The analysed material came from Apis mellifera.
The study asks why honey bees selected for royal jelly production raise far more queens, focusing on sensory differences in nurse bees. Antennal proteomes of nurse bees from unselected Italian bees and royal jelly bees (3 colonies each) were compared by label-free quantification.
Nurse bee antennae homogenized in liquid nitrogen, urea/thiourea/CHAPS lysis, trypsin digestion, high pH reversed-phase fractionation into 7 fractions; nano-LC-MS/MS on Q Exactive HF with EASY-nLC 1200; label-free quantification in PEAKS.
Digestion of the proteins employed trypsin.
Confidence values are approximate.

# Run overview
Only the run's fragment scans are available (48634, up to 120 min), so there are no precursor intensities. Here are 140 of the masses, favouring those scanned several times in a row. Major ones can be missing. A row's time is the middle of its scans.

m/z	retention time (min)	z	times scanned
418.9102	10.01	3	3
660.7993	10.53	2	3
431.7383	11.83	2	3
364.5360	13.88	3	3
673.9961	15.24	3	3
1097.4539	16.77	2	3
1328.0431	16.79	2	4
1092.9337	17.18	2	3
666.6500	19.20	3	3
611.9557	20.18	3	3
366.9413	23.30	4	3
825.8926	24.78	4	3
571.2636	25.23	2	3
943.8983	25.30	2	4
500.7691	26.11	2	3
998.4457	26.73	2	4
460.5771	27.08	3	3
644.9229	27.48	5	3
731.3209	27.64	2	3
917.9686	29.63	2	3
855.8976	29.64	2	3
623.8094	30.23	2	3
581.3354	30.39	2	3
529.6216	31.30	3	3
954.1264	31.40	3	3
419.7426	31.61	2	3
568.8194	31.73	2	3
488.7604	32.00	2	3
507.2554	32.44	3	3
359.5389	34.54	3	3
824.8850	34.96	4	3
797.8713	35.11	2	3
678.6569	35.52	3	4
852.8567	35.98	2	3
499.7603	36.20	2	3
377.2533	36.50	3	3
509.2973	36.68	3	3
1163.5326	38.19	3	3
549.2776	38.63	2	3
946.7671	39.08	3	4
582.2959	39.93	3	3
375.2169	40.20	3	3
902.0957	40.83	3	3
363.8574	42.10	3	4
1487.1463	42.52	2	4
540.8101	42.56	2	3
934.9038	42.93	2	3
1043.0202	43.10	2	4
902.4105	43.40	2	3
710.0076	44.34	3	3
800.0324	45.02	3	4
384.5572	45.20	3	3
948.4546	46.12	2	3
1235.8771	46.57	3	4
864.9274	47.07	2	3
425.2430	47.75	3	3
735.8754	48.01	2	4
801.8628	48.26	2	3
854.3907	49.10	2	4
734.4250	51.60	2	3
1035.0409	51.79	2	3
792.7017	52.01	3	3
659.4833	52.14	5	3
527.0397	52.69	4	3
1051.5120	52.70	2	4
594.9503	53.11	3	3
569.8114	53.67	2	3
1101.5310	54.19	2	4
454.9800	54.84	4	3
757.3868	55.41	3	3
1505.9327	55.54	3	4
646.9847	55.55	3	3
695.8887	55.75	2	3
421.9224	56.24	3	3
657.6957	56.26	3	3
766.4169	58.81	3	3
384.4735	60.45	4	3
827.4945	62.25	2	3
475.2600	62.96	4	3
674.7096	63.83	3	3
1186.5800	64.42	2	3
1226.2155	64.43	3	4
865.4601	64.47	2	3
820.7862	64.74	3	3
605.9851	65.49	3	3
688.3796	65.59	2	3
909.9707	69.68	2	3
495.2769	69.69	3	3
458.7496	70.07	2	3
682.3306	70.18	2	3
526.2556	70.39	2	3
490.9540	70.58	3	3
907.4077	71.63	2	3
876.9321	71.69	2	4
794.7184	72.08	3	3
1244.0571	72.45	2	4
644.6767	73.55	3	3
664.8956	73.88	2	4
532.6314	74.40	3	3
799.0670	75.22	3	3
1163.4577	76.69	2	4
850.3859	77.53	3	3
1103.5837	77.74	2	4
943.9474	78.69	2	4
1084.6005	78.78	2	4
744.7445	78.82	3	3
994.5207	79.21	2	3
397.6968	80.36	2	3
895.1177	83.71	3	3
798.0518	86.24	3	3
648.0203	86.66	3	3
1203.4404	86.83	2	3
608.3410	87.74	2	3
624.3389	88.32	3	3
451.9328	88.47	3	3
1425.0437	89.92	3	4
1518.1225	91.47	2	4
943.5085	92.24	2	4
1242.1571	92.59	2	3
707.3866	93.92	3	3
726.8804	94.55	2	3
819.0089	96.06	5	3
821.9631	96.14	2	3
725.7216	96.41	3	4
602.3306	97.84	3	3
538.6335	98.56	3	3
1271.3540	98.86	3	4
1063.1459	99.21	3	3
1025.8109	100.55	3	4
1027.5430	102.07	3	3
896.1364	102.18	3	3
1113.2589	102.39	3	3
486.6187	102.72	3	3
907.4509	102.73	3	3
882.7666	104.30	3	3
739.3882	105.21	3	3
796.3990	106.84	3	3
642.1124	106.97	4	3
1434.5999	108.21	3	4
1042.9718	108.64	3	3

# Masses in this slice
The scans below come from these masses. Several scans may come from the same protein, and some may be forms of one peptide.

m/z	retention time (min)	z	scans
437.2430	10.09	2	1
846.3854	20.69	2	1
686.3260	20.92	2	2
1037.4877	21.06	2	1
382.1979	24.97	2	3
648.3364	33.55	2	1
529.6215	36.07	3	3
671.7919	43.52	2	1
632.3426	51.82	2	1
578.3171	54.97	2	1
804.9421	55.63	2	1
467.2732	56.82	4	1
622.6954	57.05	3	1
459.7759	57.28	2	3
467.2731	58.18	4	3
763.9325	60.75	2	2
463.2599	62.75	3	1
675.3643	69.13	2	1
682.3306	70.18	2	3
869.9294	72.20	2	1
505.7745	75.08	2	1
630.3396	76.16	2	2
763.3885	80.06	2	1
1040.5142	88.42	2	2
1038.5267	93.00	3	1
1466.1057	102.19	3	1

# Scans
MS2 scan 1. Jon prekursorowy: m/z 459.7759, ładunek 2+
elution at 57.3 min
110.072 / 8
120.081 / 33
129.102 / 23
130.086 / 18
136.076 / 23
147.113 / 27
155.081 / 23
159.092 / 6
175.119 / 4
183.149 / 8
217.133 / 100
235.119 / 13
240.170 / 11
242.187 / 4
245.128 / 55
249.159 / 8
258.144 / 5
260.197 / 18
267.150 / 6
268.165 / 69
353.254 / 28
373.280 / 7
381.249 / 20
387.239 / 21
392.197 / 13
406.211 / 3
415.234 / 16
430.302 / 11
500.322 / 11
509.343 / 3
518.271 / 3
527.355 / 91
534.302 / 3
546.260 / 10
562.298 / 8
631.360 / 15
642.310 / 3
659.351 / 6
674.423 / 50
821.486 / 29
Candidate: PFFPGLIK [99%]
From: Nucleoside diphosphate kinase (LOC409861, A0A7M7R7J6)
Ion assignments: 147.113 [y1], 260.197 [y2], 373.280 [y3], 430.302 [y4], 527.355 [y5], 674.423 [y6], 821.486 [y7], 245.128 [b2], 392.197 [b3], 659.351 [b6], 129.102 [y1-H2O], 130.086 [y1-NH3], 242.187 [y2-H2O], 217.133 [a2], 631.360 [a6], 155.081 [int. PG], 268.165 [int. PGL], 381.249 [int. PGLI], 415.234 [int. FPGL], 120.081 [imm F]

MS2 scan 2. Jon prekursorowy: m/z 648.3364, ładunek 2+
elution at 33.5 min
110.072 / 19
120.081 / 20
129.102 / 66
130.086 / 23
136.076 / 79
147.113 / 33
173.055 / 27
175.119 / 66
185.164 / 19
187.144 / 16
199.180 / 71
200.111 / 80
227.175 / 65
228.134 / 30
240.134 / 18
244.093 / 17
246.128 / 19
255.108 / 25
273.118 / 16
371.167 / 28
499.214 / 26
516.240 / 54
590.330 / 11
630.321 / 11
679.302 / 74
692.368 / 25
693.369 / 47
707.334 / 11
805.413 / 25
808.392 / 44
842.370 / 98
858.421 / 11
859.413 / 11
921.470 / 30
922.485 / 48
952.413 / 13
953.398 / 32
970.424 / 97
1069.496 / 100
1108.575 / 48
Candidate: ILVQYYPERD [99%]
From: Inositol-1-monophosphatase (LOC409693, A0A7M7R5M5)
Ion assignments: 516.240 [y4], 679.302 [y5], 842.370 [y6], 970.424 [y7], 1069.496 [y8], 227.175 [b2], 273.118 [y2-NH3], 499.214 [y4-NH3], 952.413 [y7-H2O], 953.398 [y7-NH3], 199.180 [a2], 228.134 [int. VQ], 136.076 [imm Y]

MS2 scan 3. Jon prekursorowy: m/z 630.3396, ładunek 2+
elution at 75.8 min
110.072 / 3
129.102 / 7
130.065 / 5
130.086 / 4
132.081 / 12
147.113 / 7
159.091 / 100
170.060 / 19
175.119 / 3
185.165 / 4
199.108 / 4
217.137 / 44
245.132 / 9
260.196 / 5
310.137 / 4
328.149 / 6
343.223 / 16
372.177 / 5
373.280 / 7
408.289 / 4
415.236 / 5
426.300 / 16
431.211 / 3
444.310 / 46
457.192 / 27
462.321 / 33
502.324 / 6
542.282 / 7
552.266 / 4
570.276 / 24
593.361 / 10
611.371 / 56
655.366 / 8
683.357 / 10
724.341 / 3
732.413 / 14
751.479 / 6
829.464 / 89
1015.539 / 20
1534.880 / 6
Candidate: MLWPTEELLK [99%]
From: Nucleoside diphosphate kinase (LOC409861, A0A7M7R7J6)
Ion assignments: 147.113 [y1], 260.196 [y2], 373.280 [y3], 502.324 [y4], 732.413 [y6], 829.464 [y7], 415.236 [y7^2+], 1015.539 [y8], 245.132 [b2], 431.211 [b3], 129.102 [y1-H2O], 130.086 [y1-NH3], 217.137 [a2], 199.108 [int. PT], 310.137 [int. PTE-H2O], 328.149 [int. PTE], 372.177 [int. EEL], 457.192 [int. PTEE], 570.276 [int. PTEEL], 683.357 [int. PTEELL], 159.091 [imm W]

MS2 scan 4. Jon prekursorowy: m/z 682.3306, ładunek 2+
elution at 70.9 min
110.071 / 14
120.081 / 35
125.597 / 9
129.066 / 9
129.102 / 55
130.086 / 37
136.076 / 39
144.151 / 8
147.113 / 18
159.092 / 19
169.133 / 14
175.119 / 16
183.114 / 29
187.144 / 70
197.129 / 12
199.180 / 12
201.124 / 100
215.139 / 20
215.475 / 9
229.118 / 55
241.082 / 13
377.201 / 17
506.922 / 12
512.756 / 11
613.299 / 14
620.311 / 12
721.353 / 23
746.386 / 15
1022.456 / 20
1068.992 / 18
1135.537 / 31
Candidate: EVIDWTSWAEK [99%]
From: Nucleoside diphosphate kinase (LOC409861, A0A7M7R7J6)
Ion assignments: 147.113 [y1], 620.311 [y5], 721.353 [y6], 1022.456 [y8], 1135.537 [y9], 229.118 [b2], 129.102 [y1-H2O], 130.086 [y1-NH3], 201.124 [a2], 159.092 [imm W]

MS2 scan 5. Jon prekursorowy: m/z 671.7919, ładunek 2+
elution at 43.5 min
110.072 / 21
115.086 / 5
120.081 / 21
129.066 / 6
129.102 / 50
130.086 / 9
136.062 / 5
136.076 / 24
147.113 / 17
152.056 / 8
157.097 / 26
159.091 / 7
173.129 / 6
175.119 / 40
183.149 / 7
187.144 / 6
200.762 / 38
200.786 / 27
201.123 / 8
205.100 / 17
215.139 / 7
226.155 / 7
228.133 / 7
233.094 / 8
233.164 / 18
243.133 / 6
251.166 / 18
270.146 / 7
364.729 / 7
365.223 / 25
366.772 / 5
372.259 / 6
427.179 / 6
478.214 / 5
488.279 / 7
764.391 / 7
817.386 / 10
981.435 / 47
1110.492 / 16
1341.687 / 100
Candidate: TMEGC[Carbamidomethyl]FEEIAR [99%]
From: DNA damage-binding protein 1 (LOC412593, A0A7M7H0N7)
Ion assignments: 175.119 [y1], 488.279 [y4], 764.391 [y6], 981.435 [y8], 1110.492 [y9], 233.094 [b2], 205.100 [a2], 120.081 [imm F]

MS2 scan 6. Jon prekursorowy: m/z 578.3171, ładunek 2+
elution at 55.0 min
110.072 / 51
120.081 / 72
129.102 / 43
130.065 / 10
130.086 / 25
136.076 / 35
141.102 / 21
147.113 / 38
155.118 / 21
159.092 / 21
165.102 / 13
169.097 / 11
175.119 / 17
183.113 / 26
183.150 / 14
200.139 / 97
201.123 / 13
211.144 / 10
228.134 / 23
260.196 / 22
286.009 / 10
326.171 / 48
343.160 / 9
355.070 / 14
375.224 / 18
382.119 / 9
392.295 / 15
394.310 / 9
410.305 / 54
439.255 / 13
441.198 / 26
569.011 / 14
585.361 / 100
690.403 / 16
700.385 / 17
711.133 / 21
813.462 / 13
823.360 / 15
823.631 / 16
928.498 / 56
Candidate: NIDIDPIDLK [99%]
From: Nuclear pore complex protein (413675, A0A7M7R706)
Ion assignments: 147.113 [y1], 260.196 [y2], 375.224 [y3], 585.361 [y5], 700.385 [y6], 813.462 [y7], 928.498 [y8], 228.134 [b2], 343.160 [b3], 129.102 [y1-H2O], 130.086 [y1-NH3], 200.139 [a2], 326.171 [int. IDP], 439.255 [int. IDPI], 441.198 [int. DIDP]

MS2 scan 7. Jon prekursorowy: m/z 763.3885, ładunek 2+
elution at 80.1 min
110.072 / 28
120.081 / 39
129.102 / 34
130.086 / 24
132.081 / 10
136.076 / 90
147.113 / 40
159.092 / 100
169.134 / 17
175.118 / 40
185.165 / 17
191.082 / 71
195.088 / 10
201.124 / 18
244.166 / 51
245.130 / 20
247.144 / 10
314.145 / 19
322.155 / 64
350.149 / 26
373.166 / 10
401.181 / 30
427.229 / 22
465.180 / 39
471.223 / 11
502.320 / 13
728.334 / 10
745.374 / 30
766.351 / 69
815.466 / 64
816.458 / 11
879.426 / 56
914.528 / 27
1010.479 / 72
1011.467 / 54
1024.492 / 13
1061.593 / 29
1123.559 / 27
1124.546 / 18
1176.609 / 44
Candidate: YWDFVGQQLLEK [99%]
From: Protein farnesyltransferase/geranylgeranyltransferase type-1 subunit alpha (551732, A0A7M7TFR5)
Ion assignments: 147.113 [y1], 502.320 [y4], 815.466 [y7], 914.528 [y8], 1061.593 [y9], 1176.609 [y10], 350.149 [b2], 465.180 [b3], 129.102 [y1-H2O], 130.086 [y1-NH3], 322.155 [a2], 247.144 [int. FV], 314.145 [int. GQQ], 427.229 [int. GQQL], 120.081 [imm F], 136.076 [imm Y], 159.092 [imm W]

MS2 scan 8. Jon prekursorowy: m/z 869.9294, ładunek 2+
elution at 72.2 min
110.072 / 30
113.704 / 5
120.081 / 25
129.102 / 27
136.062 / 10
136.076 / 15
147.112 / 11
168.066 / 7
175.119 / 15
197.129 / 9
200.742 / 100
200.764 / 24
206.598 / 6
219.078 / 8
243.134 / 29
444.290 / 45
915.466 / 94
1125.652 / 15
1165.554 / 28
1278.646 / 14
Candidate: SMLEISYPMQN[Deamidated]GIVR [90%]
From: Actin-related protein 2 isoform X1 (409313, A0A7M7H090)
Ion assignments: 175.119 [y1], 444.290 [y4], 915.466 [y8], 1165.554 [y10], 1278.646 [y11], 219.078 [b2], 243.134 [int. LE], 136.076 [imm Y]

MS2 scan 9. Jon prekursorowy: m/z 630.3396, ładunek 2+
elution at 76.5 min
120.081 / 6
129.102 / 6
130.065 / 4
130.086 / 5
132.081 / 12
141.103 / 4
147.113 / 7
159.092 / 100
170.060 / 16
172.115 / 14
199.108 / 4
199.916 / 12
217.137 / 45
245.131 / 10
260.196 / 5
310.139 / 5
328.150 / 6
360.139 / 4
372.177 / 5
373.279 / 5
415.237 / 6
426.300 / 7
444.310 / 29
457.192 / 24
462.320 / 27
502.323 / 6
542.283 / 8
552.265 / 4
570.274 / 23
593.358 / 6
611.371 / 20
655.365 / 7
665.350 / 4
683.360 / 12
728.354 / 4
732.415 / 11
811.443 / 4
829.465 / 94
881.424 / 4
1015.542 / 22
Same precursor as scan 3. The peaks in common include that scan's y1, y2, y3, y4, y6, y7, y7^2+ and y8.
Candidate: MLWPTEELLK [99%]
From: Nucleoside diphosphate kinase (LOC409861, A0A7M7R7J6)
Ion assignments: 147.113 [y1], 260.196 [y2], 373.279 [y3], 502.323 [y4], 732.415 [y6], 829.465 [y7], 415.237 [y7^2+], 1015.542 [y8], 245.131 [b2], 129.102 [y1-H2O], 130.086 [y1-NH3], 217.137 [a2], 199.108 [int. PT], 310.139 [int. PTE-H2O], 328.150 [int. PTE], 360.139 [int. TEE], 372.177 [int. EEL], 457.192 [int. PTEE], 570.274 [int. PTEEL], 683.360 [int. PTEELL], 159.092 [imm W]

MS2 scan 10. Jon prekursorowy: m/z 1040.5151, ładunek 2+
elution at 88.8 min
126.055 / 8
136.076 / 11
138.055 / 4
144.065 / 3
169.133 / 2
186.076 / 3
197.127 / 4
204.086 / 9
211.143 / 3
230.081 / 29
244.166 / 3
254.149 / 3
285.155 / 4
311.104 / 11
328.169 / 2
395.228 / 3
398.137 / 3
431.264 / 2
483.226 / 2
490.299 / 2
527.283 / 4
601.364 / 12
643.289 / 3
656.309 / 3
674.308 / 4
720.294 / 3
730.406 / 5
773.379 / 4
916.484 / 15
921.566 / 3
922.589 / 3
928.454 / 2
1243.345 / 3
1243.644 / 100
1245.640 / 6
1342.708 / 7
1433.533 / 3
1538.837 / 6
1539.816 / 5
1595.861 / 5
Candidate: YM[Oxidation]SSGPVVPMVWEGLNAVK [99%]
From: Nucleoside diphosphate kinase (LOC409861, A0A7M7R7J6)
Ion assignments: 431.264 [y4], 601.364 [y6], 730.406 [y7], 916.484 [y8], 1243.644 [y11], 1342.708 [y12], 1538.837 [y14], 1595.861 [y15], 311.104 [b2], 398.137 [b3], 674.308 [b7-CH4SO], 720.294 [b7-H2O], 773.379 [b8-CH4SO], 169.133 [int. PV-CO], 197.127 [int. PV], 254.149 [int. GPV], 285.155 [int. GLN], 328.169 [int. VPM], 643.289 [int. PMVWE], 136.076 [imm Y]

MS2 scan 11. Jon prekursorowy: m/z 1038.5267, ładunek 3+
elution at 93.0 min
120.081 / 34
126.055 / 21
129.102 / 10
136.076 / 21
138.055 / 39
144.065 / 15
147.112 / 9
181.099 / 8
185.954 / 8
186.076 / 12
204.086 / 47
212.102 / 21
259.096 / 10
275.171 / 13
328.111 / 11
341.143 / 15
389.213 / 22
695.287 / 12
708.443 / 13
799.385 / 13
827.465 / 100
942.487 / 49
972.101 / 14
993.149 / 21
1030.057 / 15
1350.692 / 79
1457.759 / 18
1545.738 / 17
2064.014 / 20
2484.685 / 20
Candidate: ITLQSENGILGVGSFPNESEVDPDLINAGK [60%]
From: Succinyl-CoA:3-ketoacid-coenzyme A transferase (409157, A0A7M7TEV9), if the peptide is right
Ion assignments: 147.112 [y1], 275.171 [y3], 389.213 [y4], 827.465 [y8], 942.487 [y9], 799.385 [y15^2+], 129.102 [y1-H2O], 328.111 [int. DPD], 341.143 [int. PNE], 120.081 [imm F]

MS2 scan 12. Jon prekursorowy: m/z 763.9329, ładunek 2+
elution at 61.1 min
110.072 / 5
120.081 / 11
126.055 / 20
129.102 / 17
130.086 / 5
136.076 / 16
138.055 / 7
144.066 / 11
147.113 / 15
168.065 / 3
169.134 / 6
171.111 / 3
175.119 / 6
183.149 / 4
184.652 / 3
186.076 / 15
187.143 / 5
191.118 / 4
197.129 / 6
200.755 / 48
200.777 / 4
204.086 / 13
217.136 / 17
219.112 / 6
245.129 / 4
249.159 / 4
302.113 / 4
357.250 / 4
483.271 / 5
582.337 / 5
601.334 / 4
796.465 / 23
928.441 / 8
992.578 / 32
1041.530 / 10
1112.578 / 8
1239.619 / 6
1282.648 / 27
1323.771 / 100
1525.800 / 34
Candidate: unassigned

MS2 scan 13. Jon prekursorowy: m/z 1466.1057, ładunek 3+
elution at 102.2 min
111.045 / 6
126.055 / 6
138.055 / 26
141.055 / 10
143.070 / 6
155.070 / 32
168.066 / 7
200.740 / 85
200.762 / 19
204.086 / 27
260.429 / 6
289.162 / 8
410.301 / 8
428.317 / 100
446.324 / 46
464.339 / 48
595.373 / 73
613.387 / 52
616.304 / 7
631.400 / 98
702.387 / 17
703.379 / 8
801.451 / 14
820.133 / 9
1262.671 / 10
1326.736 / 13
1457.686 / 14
Candidate: no peptide assigned

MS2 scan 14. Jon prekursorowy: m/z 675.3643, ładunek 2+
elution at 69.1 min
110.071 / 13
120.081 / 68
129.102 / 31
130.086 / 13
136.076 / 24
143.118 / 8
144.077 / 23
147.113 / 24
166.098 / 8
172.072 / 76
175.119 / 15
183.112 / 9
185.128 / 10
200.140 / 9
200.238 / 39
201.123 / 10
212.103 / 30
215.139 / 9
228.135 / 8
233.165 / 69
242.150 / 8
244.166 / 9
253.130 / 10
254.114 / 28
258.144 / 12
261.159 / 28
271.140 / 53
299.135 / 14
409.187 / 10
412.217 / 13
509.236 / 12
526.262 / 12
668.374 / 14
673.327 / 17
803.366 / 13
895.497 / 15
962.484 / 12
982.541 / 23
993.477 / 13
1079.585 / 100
Candidate: NGVPSNLNFFLK [99%]
From: Yellow-f precursor (Y-f, A0A7M6UUC6)
Ion assignments: 147.113 [y1], 668.374 [y5], 895.497 [y7], 982.541 [y8], 1079.585 [y9], 172.072 [b2], 271.140 [b3], 129.102 [y1-H2O], 130.086 [y1-NH3], 253.130 [b3-H2O], 254.114 [b3-NH3], 144.077 [a2], 200.140 [int. NL-CO], 228.135 [int. NL], 233.165 [int. FL-CO], 261.159 [int. FL], 299.135 [int. PSN], 409.187 [int. NFF], 412.217 [int. PSNL], 526.262 [int. PSNLN], 673.327 [int. PSNLNF], 120.081 [imm F]

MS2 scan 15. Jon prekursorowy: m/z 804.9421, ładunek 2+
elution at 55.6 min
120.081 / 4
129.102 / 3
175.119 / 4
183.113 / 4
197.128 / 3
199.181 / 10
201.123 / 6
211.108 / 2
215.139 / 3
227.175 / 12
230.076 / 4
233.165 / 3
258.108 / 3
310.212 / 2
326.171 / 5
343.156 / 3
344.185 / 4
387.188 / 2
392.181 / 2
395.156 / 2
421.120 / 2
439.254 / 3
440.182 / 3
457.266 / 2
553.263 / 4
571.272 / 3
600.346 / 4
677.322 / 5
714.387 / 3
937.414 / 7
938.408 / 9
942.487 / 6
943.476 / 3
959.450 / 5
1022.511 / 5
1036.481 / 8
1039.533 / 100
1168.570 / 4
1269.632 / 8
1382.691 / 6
Candidate: ILLTEPPMNPITNR [99%]
From: Actin-related protein 2 isoform X1 (409313, A0A7M7H090)
Ion assignments: 175.119 [y1], 600.346 [y5], 714.387 [y6], 942.487 [y8], 1039.533 [y9], 1168.570 [y10], 1269.632 [y11], 1382.691 [y12], 227.175 [b2], 1022.511 [y9-NH3], 199.181 [a2], 197.128 [int. LT-H2O], 215.139 [int. LT], 457.266 [int. LLTE]
Likely also present: EVDNLVMEC[Carbamidomethyl]LQEK, charge 2, m/z 803.88; its peaks: 571.272 [b5], 677.322 [y5], 937.414 [y7], 1036.481 [y8]

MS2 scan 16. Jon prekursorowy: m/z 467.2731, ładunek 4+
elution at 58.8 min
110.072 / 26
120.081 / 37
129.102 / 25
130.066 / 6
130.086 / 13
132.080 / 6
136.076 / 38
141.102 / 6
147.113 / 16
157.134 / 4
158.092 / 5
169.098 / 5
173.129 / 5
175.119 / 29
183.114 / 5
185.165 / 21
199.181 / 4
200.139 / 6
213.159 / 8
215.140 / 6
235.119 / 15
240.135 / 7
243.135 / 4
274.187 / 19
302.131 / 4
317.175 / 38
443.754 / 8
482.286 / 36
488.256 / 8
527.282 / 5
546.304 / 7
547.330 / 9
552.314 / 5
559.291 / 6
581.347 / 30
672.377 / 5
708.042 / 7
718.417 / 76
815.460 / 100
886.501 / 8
Candidate: IVLENANILAPHVHGIR [90%]
From: Inositol-1-monophosphatase (LOC409693, A0A7M7R5M5)
Ion assignments: 175.119 [y1], 482.286 [y4], 581.347 [y5], 718.417 [y6], 815.460 [y7], 886.501 [y8], 443.754 [y8^2+], 213.159 [b2], 158.092 [y1-NH3], 185.165 [a2], 141.102 [int. AP-CO], 169.098 [int. AP], 215.140 [int. LE-CO], 235.119 [int. PH], 243.135 [int. LE], 110.072 [imm H]

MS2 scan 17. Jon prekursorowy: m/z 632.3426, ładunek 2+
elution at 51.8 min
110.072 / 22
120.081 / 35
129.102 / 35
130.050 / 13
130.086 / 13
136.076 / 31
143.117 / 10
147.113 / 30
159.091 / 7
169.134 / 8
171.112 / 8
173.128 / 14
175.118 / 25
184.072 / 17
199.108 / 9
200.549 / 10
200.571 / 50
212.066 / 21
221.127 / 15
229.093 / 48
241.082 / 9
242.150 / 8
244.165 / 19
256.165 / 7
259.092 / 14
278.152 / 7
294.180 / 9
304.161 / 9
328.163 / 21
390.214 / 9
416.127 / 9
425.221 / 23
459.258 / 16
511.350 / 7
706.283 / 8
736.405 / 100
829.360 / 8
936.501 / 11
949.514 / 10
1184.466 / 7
Candidate: NNVTVPTIFMK [99%]
From: Very long-chain fatty acid transport protein (408564, A0A7M7TES4)
Ion assignments: 147.113 [y1], 278.152 [y2], 425.221 [y3], 736.405 [y6], 229.093 [b2], 328.163 [b3], 129.102 [y1-H2O], 130.086 [y1-NH3], 212.066 [b2-NH3], 171.112 [int. PT-CO], 199.108 [int. PT], 459.258 [int. PTIF], 120.081 [imm F]

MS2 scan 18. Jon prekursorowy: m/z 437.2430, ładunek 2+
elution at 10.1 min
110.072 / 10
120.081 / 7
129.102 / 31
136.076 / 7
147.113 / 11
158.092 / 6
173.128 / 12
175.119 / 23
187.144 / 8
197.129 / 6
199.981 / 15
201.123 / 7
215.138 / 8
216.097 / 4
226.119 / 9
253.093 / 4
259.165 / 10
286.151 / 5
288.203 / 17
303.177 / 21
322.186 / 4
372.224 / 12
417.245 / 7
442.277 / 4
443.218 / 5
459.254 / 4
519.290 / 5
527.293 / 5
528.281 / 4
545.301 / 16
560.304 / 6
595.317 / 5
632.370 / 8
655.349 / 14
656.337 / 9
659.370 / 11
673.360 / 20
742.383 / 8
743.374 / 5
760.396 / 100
Candidate: ISQQELR [99%]
From: Sialin isoform X1 (411052, A0A7M7IEN9)
Ion assignments: 175.119 [y1], 288.203 [y2], 417.245 [y3], 545.301 [y4], 673.360 [y5], 760.396 [y6], 201.123 [b2], 158.092 [y1-NH3], 527.293 [y4-H2O], 528.281 [y4-NH3], 655.349 [y5-H2O], 656.337 [y5-NH3], 742.383 [y6-H2O], 743.374 [y6-NH3], 173.128 [a2], 216.097 [int. SQ]

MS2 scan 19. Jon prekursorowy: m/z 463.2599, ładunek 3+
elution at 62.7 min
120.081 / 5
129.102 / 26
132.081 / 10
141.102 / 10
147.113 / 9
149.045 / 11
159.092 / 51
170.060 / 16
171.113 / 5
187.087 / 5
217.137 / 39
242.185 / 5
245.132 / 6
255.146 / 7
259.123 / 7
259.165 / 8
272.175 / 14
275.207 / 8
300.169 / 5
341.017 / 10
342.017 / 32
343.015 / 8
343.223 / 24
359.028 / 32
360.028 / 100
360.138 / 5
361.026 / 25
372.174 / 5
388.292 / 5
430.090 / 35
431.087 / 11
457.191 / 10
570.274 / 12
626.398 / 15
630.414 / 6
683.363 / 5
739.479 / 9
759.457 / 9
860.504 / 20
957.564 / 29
Compared with scan 3, the neutral mass is about 128.09 Da heavier. The peaks in common include scan 3's b2 and y1. Moved by the same mass: scan 3's y2 to 388.292 (y3 here), y4 to 630.414 (y5 here), y6 to 860.504 (y7 here), y7 to 957.564 (y8 here).
Candidate: MLWPTEELLKK [99%]
From: Nucleoside diphosphate kinase (LOC409861, A0A7M7R7J6)
Ion assignments: 147.113 [y1], 275.207 [y2], 388.292 [y3], 630.414 [y5], 759.457 [y6], 860.504 [y7], 957.564 [y8], 245.132 [b2], 129.102 [y1-H2O], 217.137 [a2], 360.138 [int. TEE], 372.174 [int. EEL], 457.191 [int. PTEE], 570.274 [int. PTEEL], 683.363 [int. PTEELL], 159.092 [imm W]

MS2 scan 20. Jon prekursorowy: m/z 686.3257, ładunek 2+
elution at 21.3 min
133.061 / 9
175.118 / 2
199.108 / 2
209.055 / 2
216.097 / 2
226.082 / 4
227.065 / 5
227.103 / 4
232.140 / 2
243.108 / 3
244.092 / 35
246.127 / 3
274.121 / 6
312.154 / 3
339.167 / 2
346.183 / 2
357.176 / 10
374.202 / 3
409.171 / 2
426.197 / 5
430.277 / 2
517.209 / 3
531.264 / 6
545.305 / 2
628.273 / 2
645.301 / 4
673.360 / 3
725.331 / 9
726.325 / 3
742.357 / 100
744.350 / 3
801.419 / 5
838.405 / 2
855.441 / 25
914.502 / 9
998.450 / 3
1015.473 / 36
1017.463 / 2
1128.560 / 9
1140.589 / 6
Candidate: DQIGHDGNMTKR [65%]
From: Arginine-glutamic acid dipeptide repeats protein-like (LOC107964018, A0A7M7IEG4), if the peptide is right
Ion assignments: 175.118 [y1], 1015.473 [y9], 1128.560 [y10], 244.092 [b2], 357.176 [b3], 998.450 [y9-NH3], 226.082 [b2-H2O], 227.065 [b2-NH3], 339.167 [b3-H2O], 216.097 [a2]

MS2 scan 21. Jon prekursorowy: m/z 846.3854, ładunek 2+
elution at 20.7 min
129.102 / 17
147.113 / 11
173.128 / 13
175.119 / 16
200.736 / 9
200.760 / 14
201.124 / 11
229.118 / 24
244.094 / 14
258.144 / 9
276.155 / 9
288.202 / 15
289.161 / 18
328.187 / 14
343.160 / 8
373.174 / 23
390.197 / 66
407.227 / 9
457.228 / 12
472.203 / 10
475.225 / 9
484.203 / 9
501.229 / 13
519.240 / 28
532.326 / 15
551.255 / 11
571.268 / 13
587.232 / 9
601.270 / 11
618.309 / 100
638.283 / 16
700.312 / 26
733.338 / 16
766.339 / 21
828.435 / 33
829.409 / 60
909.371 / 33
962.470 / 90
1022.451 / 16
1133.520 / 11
Candidate: SLDENGNPVQYNGER [99%]
From: Uncharacterized protein DDB_G0283697 isoform X1 (LOC409053, A0A7M7GV91)
Ion assignments: 175.119 [y1], 475.225 [y4], 638.283 [y5], 766.339 [y6], 962.470 [y8], 1133.520 [y10], 201.124 [b2], 173.128 [a2], 472.203 [int. LDEN]

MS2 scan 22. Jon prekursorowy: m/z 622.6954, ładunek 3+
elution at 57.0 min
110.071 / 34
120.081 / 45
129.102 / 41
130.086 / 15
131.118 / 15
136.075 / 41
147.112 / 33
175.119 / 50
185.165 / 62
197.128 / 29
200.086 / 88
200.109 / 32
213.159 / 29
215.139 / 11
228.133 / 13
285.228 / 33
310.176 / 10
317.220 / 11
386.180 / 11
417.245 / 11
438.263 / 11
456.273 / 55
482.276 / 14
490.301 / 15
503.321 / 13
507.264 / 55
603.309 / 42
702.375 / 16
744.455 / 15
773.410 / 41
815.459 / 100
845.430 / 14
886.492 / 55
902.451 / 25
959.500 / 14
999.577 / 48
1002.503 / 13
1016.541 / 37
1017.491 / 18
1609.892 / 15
The same neutral mass as scan 16, in a different charge state, but 2 min earlier. Recurring here: that scan's b2, y1, y4, y7 and y8.
Candidate: IVLENANILAPHVHGIR [90%]
From: Inositol-1-monophosphatase (LOC409693, A0A7M7R5M5)
Ion assignments: 175.119 [y1], 482.276 [y4], 815.459 [y7], 886.492 [y8], 999.577 [y9], 213.159 [b2], 185.165 [a2], 110.071 [imm H]
Likely also present: LTQEAVADLER, charge 2, m/z 622.83; its peaks: 215.139 [b2], 417.245 [y3], 603.309 [y5], 702.375 [y6], 773.410 [y7], 902.451 [y8]

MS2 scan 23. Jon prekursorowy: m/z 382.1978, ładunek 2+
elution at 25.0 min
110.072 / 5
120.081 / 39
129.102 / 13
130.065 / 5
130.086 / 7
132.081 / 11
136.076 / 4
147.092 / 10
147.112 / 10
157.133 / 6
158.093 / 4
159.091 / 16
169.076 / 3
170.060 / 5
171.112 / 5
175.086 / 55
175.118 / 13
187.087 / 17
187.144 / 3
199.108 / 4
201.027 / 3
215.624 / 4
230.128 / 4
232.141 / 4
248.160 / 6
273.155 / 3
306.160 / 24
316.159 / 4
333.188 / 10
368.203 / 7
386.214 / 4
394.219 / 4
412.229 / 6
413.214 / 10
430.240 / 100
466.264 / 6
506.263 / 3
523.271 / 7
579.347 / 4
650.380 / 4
Candidate: unknown

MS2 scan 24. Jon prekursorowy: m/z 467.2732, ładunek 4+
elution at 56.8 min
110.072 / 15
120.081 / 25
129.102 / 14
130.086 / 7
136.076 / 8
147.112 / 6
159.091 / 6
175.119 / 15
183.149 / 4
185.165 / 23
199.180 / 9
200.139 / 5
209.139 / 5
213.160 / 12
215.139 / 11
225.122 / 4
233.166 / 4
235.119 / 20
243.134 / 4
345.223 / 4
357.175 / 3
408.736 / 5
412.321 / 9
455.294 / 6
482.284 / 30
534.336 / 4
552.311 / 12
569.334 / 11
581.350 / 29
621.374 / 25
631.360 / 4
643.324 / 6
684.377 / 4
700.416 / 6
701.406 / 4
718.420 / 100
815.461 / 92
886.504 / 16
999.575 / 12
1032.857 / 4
Same precursor as scan 16, but 2 min earlier. Shared peaks include that scan's b2, y1, y4, y5, y6, y7 and y8.
Candidate: IVLENANILAPHVHGIR [99%]
From: Inositol-1-monophosphatase (LOC409693, A0A7M7R5M5)
Ion assignments: 175.119 [y1], 345.223 [y3], 482.284 [y4], 581.350 [y5], 718.420 [y6], 815.461 [y7], 886.504 [y8], 999.575 [y9], 213.160 [b2], 455.294 [b4], 569.334 [b5], 552.311 [b5-NH3], 684.377 [b13-NH3^2+], 185.165 [a2], 215.139 [int. LE-CO], 225.122 [int. LE-H2O], 235.119 [int. PH], 243.134 [int. LE], 357.175 [int. LEN], 110.072 [imm H]

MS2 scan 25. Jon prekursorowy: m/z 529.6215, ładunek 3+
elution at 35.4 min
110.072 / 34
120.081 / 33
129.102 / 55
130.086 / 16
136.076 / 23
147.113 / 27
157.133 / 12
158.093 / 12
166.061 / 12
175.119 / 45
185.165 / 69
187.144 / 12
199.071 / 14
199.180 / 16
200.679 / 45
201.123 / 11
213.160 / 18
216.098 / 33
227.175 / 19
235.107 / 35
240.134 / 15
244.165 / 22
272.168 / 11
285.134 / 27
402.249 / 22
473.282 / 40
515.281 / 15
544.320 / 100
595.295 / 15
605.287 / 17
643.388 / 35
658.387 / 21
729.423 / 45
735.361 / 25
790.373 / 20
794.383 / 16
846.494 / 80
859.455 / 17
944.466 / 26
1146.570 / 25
Candidate: no peptide assigned

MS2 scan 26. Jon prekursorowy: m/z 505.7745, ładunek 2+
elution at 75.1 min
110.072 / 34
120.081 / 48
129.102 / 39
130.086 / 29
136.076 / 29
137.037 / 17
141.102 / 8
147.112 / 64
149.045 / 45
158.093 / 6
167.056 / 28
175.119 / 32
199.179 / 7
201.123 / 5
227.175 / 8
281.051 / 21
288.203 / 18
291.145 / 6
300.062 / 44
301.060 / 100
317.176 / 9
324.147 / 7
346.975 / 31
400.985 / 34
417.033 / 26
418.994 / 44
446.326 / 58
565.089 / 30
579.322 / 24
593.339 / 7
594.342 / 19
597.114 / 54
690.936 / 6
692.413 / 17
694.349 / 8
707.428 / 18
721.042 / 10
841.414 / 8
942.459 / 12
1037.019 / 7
Candidate: not identified

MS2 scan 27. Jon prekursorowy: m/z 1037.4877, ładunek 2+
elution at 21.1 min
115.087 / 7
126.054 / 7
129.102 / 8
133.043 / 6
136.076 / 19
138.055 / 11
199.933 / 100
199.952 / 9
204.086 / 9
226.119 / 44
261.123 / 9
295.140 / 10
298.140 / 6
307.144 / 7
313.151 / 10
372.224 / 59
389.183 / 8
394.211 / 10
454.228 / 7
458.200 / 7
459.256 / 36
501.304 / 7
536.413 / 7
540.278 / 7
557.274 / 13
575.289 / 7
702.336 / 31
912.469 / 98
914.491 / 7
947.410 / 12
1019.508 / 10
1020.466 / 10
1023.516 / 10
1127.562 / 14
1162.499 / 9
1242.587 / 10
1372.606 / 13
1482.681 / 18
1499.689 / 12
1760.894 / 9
Candidate: YPQSVQEDSQPLNESPQK [99%]
From: Sialin isoform X1 (411052, A0A7M7IEN9)
Ion assignments: 372.224 [y3], 459.256 [y4], 702.336 [y6], 912.469 [y8], 1127.562 [y10], 1242.587 [y11], 1499.689 [y13], 261.123 [b2], 389.183 [b3], 575.289 [b5], 947.410 [b8], 1162.499 [b10], 129.102 [y1-H2O], 1023.516 [y9-NH3], 1482.681 [y13-NH3], 458.200 [b4-H2O], 557.274 [b5-H2O], 226.119 [int. PQ], 295.140 [int. PQS-H2O], 313.151 [int. PQS], 454.228 [int. PLNE], 540.278 [int. PQSVQ], 136.076 [imm Y]

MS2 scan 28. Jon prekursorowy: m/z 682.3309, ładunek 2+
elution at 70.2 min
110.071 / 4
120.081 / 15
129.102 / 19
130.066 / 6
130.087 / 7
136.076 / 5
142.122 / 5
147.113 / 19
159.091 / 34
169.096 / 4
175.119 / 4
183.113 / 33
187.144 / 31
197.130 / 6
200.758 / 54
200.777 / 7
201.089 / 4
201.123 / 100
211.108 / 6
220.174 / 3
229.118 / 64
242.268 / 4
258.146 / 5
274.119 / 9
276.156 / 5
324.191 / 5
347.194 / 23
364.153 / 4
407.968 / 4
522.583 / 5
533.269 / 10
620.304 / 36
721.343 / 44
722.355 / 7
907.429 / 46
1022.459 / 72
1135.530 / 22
The same precursor as scan 4. Recurring here: that scan's b2, y1, y5, y6, y8 and y9.
Candidate: EVIDWTSWAEK [99%]
From: Nucleoside diphosphate kinase (LOC409861, A0A7M7R7J6)
Ion assignments: 147.113 [y1], 276.156 [y2], 347.194 [y3], 533.269 [y4], 620.304 [y5], 721.343 [y6], 907.429 [y7], 1022.459 [y8], 1135.530 [y9], 229.118 [b2], 129.102 [y1-H2O], 130.087 [y1-NH3], 258.146 [y2-H2O], 211.108 [b2-H2O], 324.191 [b3-H2O], 201.123 [a2], 201.089 [int. AE], 274.119 [int. SW], 159.091 [imm W]

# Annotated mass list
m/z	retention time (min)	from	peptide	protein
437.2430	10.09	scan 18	ISQQELR	Sialin isoform X1 (A0A7M7IEN9)
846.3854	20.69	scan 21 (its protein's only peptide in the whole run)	SLDENGNPVQYNGER	Uncharacterized protein DDB_G0283697 isoform X1 (A0A7M7GV91) (rests on one peptide)
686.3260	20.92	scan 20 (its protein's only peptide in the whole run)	DQIGHDGNMTKR (uncertain)	Arginine-glutamic acid dipeptide repeats protein-like (A0A7M7IEG4), if the peptide is right (rests on one peptide)
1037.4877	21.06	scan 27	YPQSVQEDSQPLNESPQK	Sialin isoform X1 (A0A7M7IEN9)
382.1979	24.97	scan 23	unassigned	-
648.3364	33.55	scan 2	ILVQYYPERD	Inositol-1-monophosphatase (A0A7M7R5M5)
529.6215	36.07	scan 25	unassigned	-
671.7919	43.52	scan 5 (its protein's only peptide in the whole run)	TMEGC[Carbamidomethyl]FEEIAR	DNA damage-binding protein 1 (A0A7M7H0N7) (rests on one peptide)
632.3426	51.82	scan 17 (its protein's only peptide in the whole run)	NNVTVPTIFMK	Very long-chain fatty acid transport protein (A0A7M7TES4) (rests on one peptide)
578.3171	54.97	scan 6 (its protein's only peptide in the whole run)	NIDIDPIDLK	Nuclear pore complex protein (A0A7M7R706) (rests on one peptide)
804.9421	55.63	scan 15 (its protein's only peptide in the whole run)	ILLTEPPMNPITNR	Actin-related protein 2 isoform X1 (A0A7M7H090) (rests on one peptide)
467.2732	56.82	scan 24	IVLENANILAPHVHGIR	Inositol-1-monophosphatase (A0A7M7R5M5)
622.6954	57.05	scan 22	IVLENANILAPHVHGIR	Inositol-1-monophosphatase (A0A7M7R5M5)
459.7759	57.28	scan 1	PFFPGLIK	Nucleoside diphosphate kinase (A0A7M7R7J6)
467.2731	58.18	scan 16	IVLENANILAPHVHGIR	Inositol-1-monophosphatase (A0A7M7R5M5)
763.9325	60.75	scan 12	unassigned	-
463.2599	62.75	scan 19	MLWPTEELLKK	Nucleoside diphosphate kinase (A0A7M7R7J6)
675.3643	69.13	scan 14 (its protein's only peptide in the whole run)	NGVPSNLNFFLK	Y-f (rests on one peptide)
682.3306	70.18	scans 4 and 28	EVIDWTSWAEK	Nucleoside diphosphate kinase (A0A7M7R7J6)
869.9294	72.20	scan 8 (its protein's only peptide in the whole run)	SMLEISYPMQN[Deamidated]GIVR	Actin-related protein 2 isoform X1 (A0A7M7H090) (rests on one peptide)
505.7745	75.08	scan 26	unassigned	-
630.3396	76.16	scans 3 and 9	MLWPTEELLK	Nucleoside diphosphate kinase (A0A7M7R7J6)
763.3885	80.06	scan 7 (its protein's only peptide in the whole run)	YWDFVGQQLLEK	Protein farnesyltransferase/geranylgeranyltransferase type-1 subunit alpha (A0A7M7TFR5) (rests on one peptide)
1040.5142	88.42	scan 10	YM[Oxidation]SSGPVVPMVWEGLNAVK	Nucleoside diphosphate kinase (A0A7M7R7J6)
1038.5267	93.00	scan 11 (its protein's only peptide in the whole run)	ITLQSENGILGVGSFPNESEVDPDLINAGK (uncertain)	Succinyl-CoA:3-ketoacid-coenzyme A transferase (A0A7M7TEV9), if the peptide is right (rests on one peptide)
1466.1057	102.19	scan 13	unassigned	-

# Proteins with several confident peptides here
- Scans 1, 3, 4, 9, 10, 19 and 28: 5 peptides of Nucleoside diphosphate kinase (LOC409861, A0A7M7R7J6). These scans cover residues 58-68, 77-103 and 157-167 of its 171 residues.
- Scans 2, 16, 22 and 24: 2 peptides of Inositol-1-monophosphatase (LOC409693, A0A7M7R5M5). These scans cover residues 173-189 and 263-272 of its 272 residues.
- Scans 8 and 15: 2 peptides of Actin-related protein 2 isoform X1 (409313, A0A7M7H090). These scans cover residues 78-92 and 119-132 of its 406 residues.
- Scans 18 and 27: 2 peptides of Sialin isoform X1 (411052, A0A7M7IEN9). These scans cover residues 256-262 and 492-509 of its 524 residues.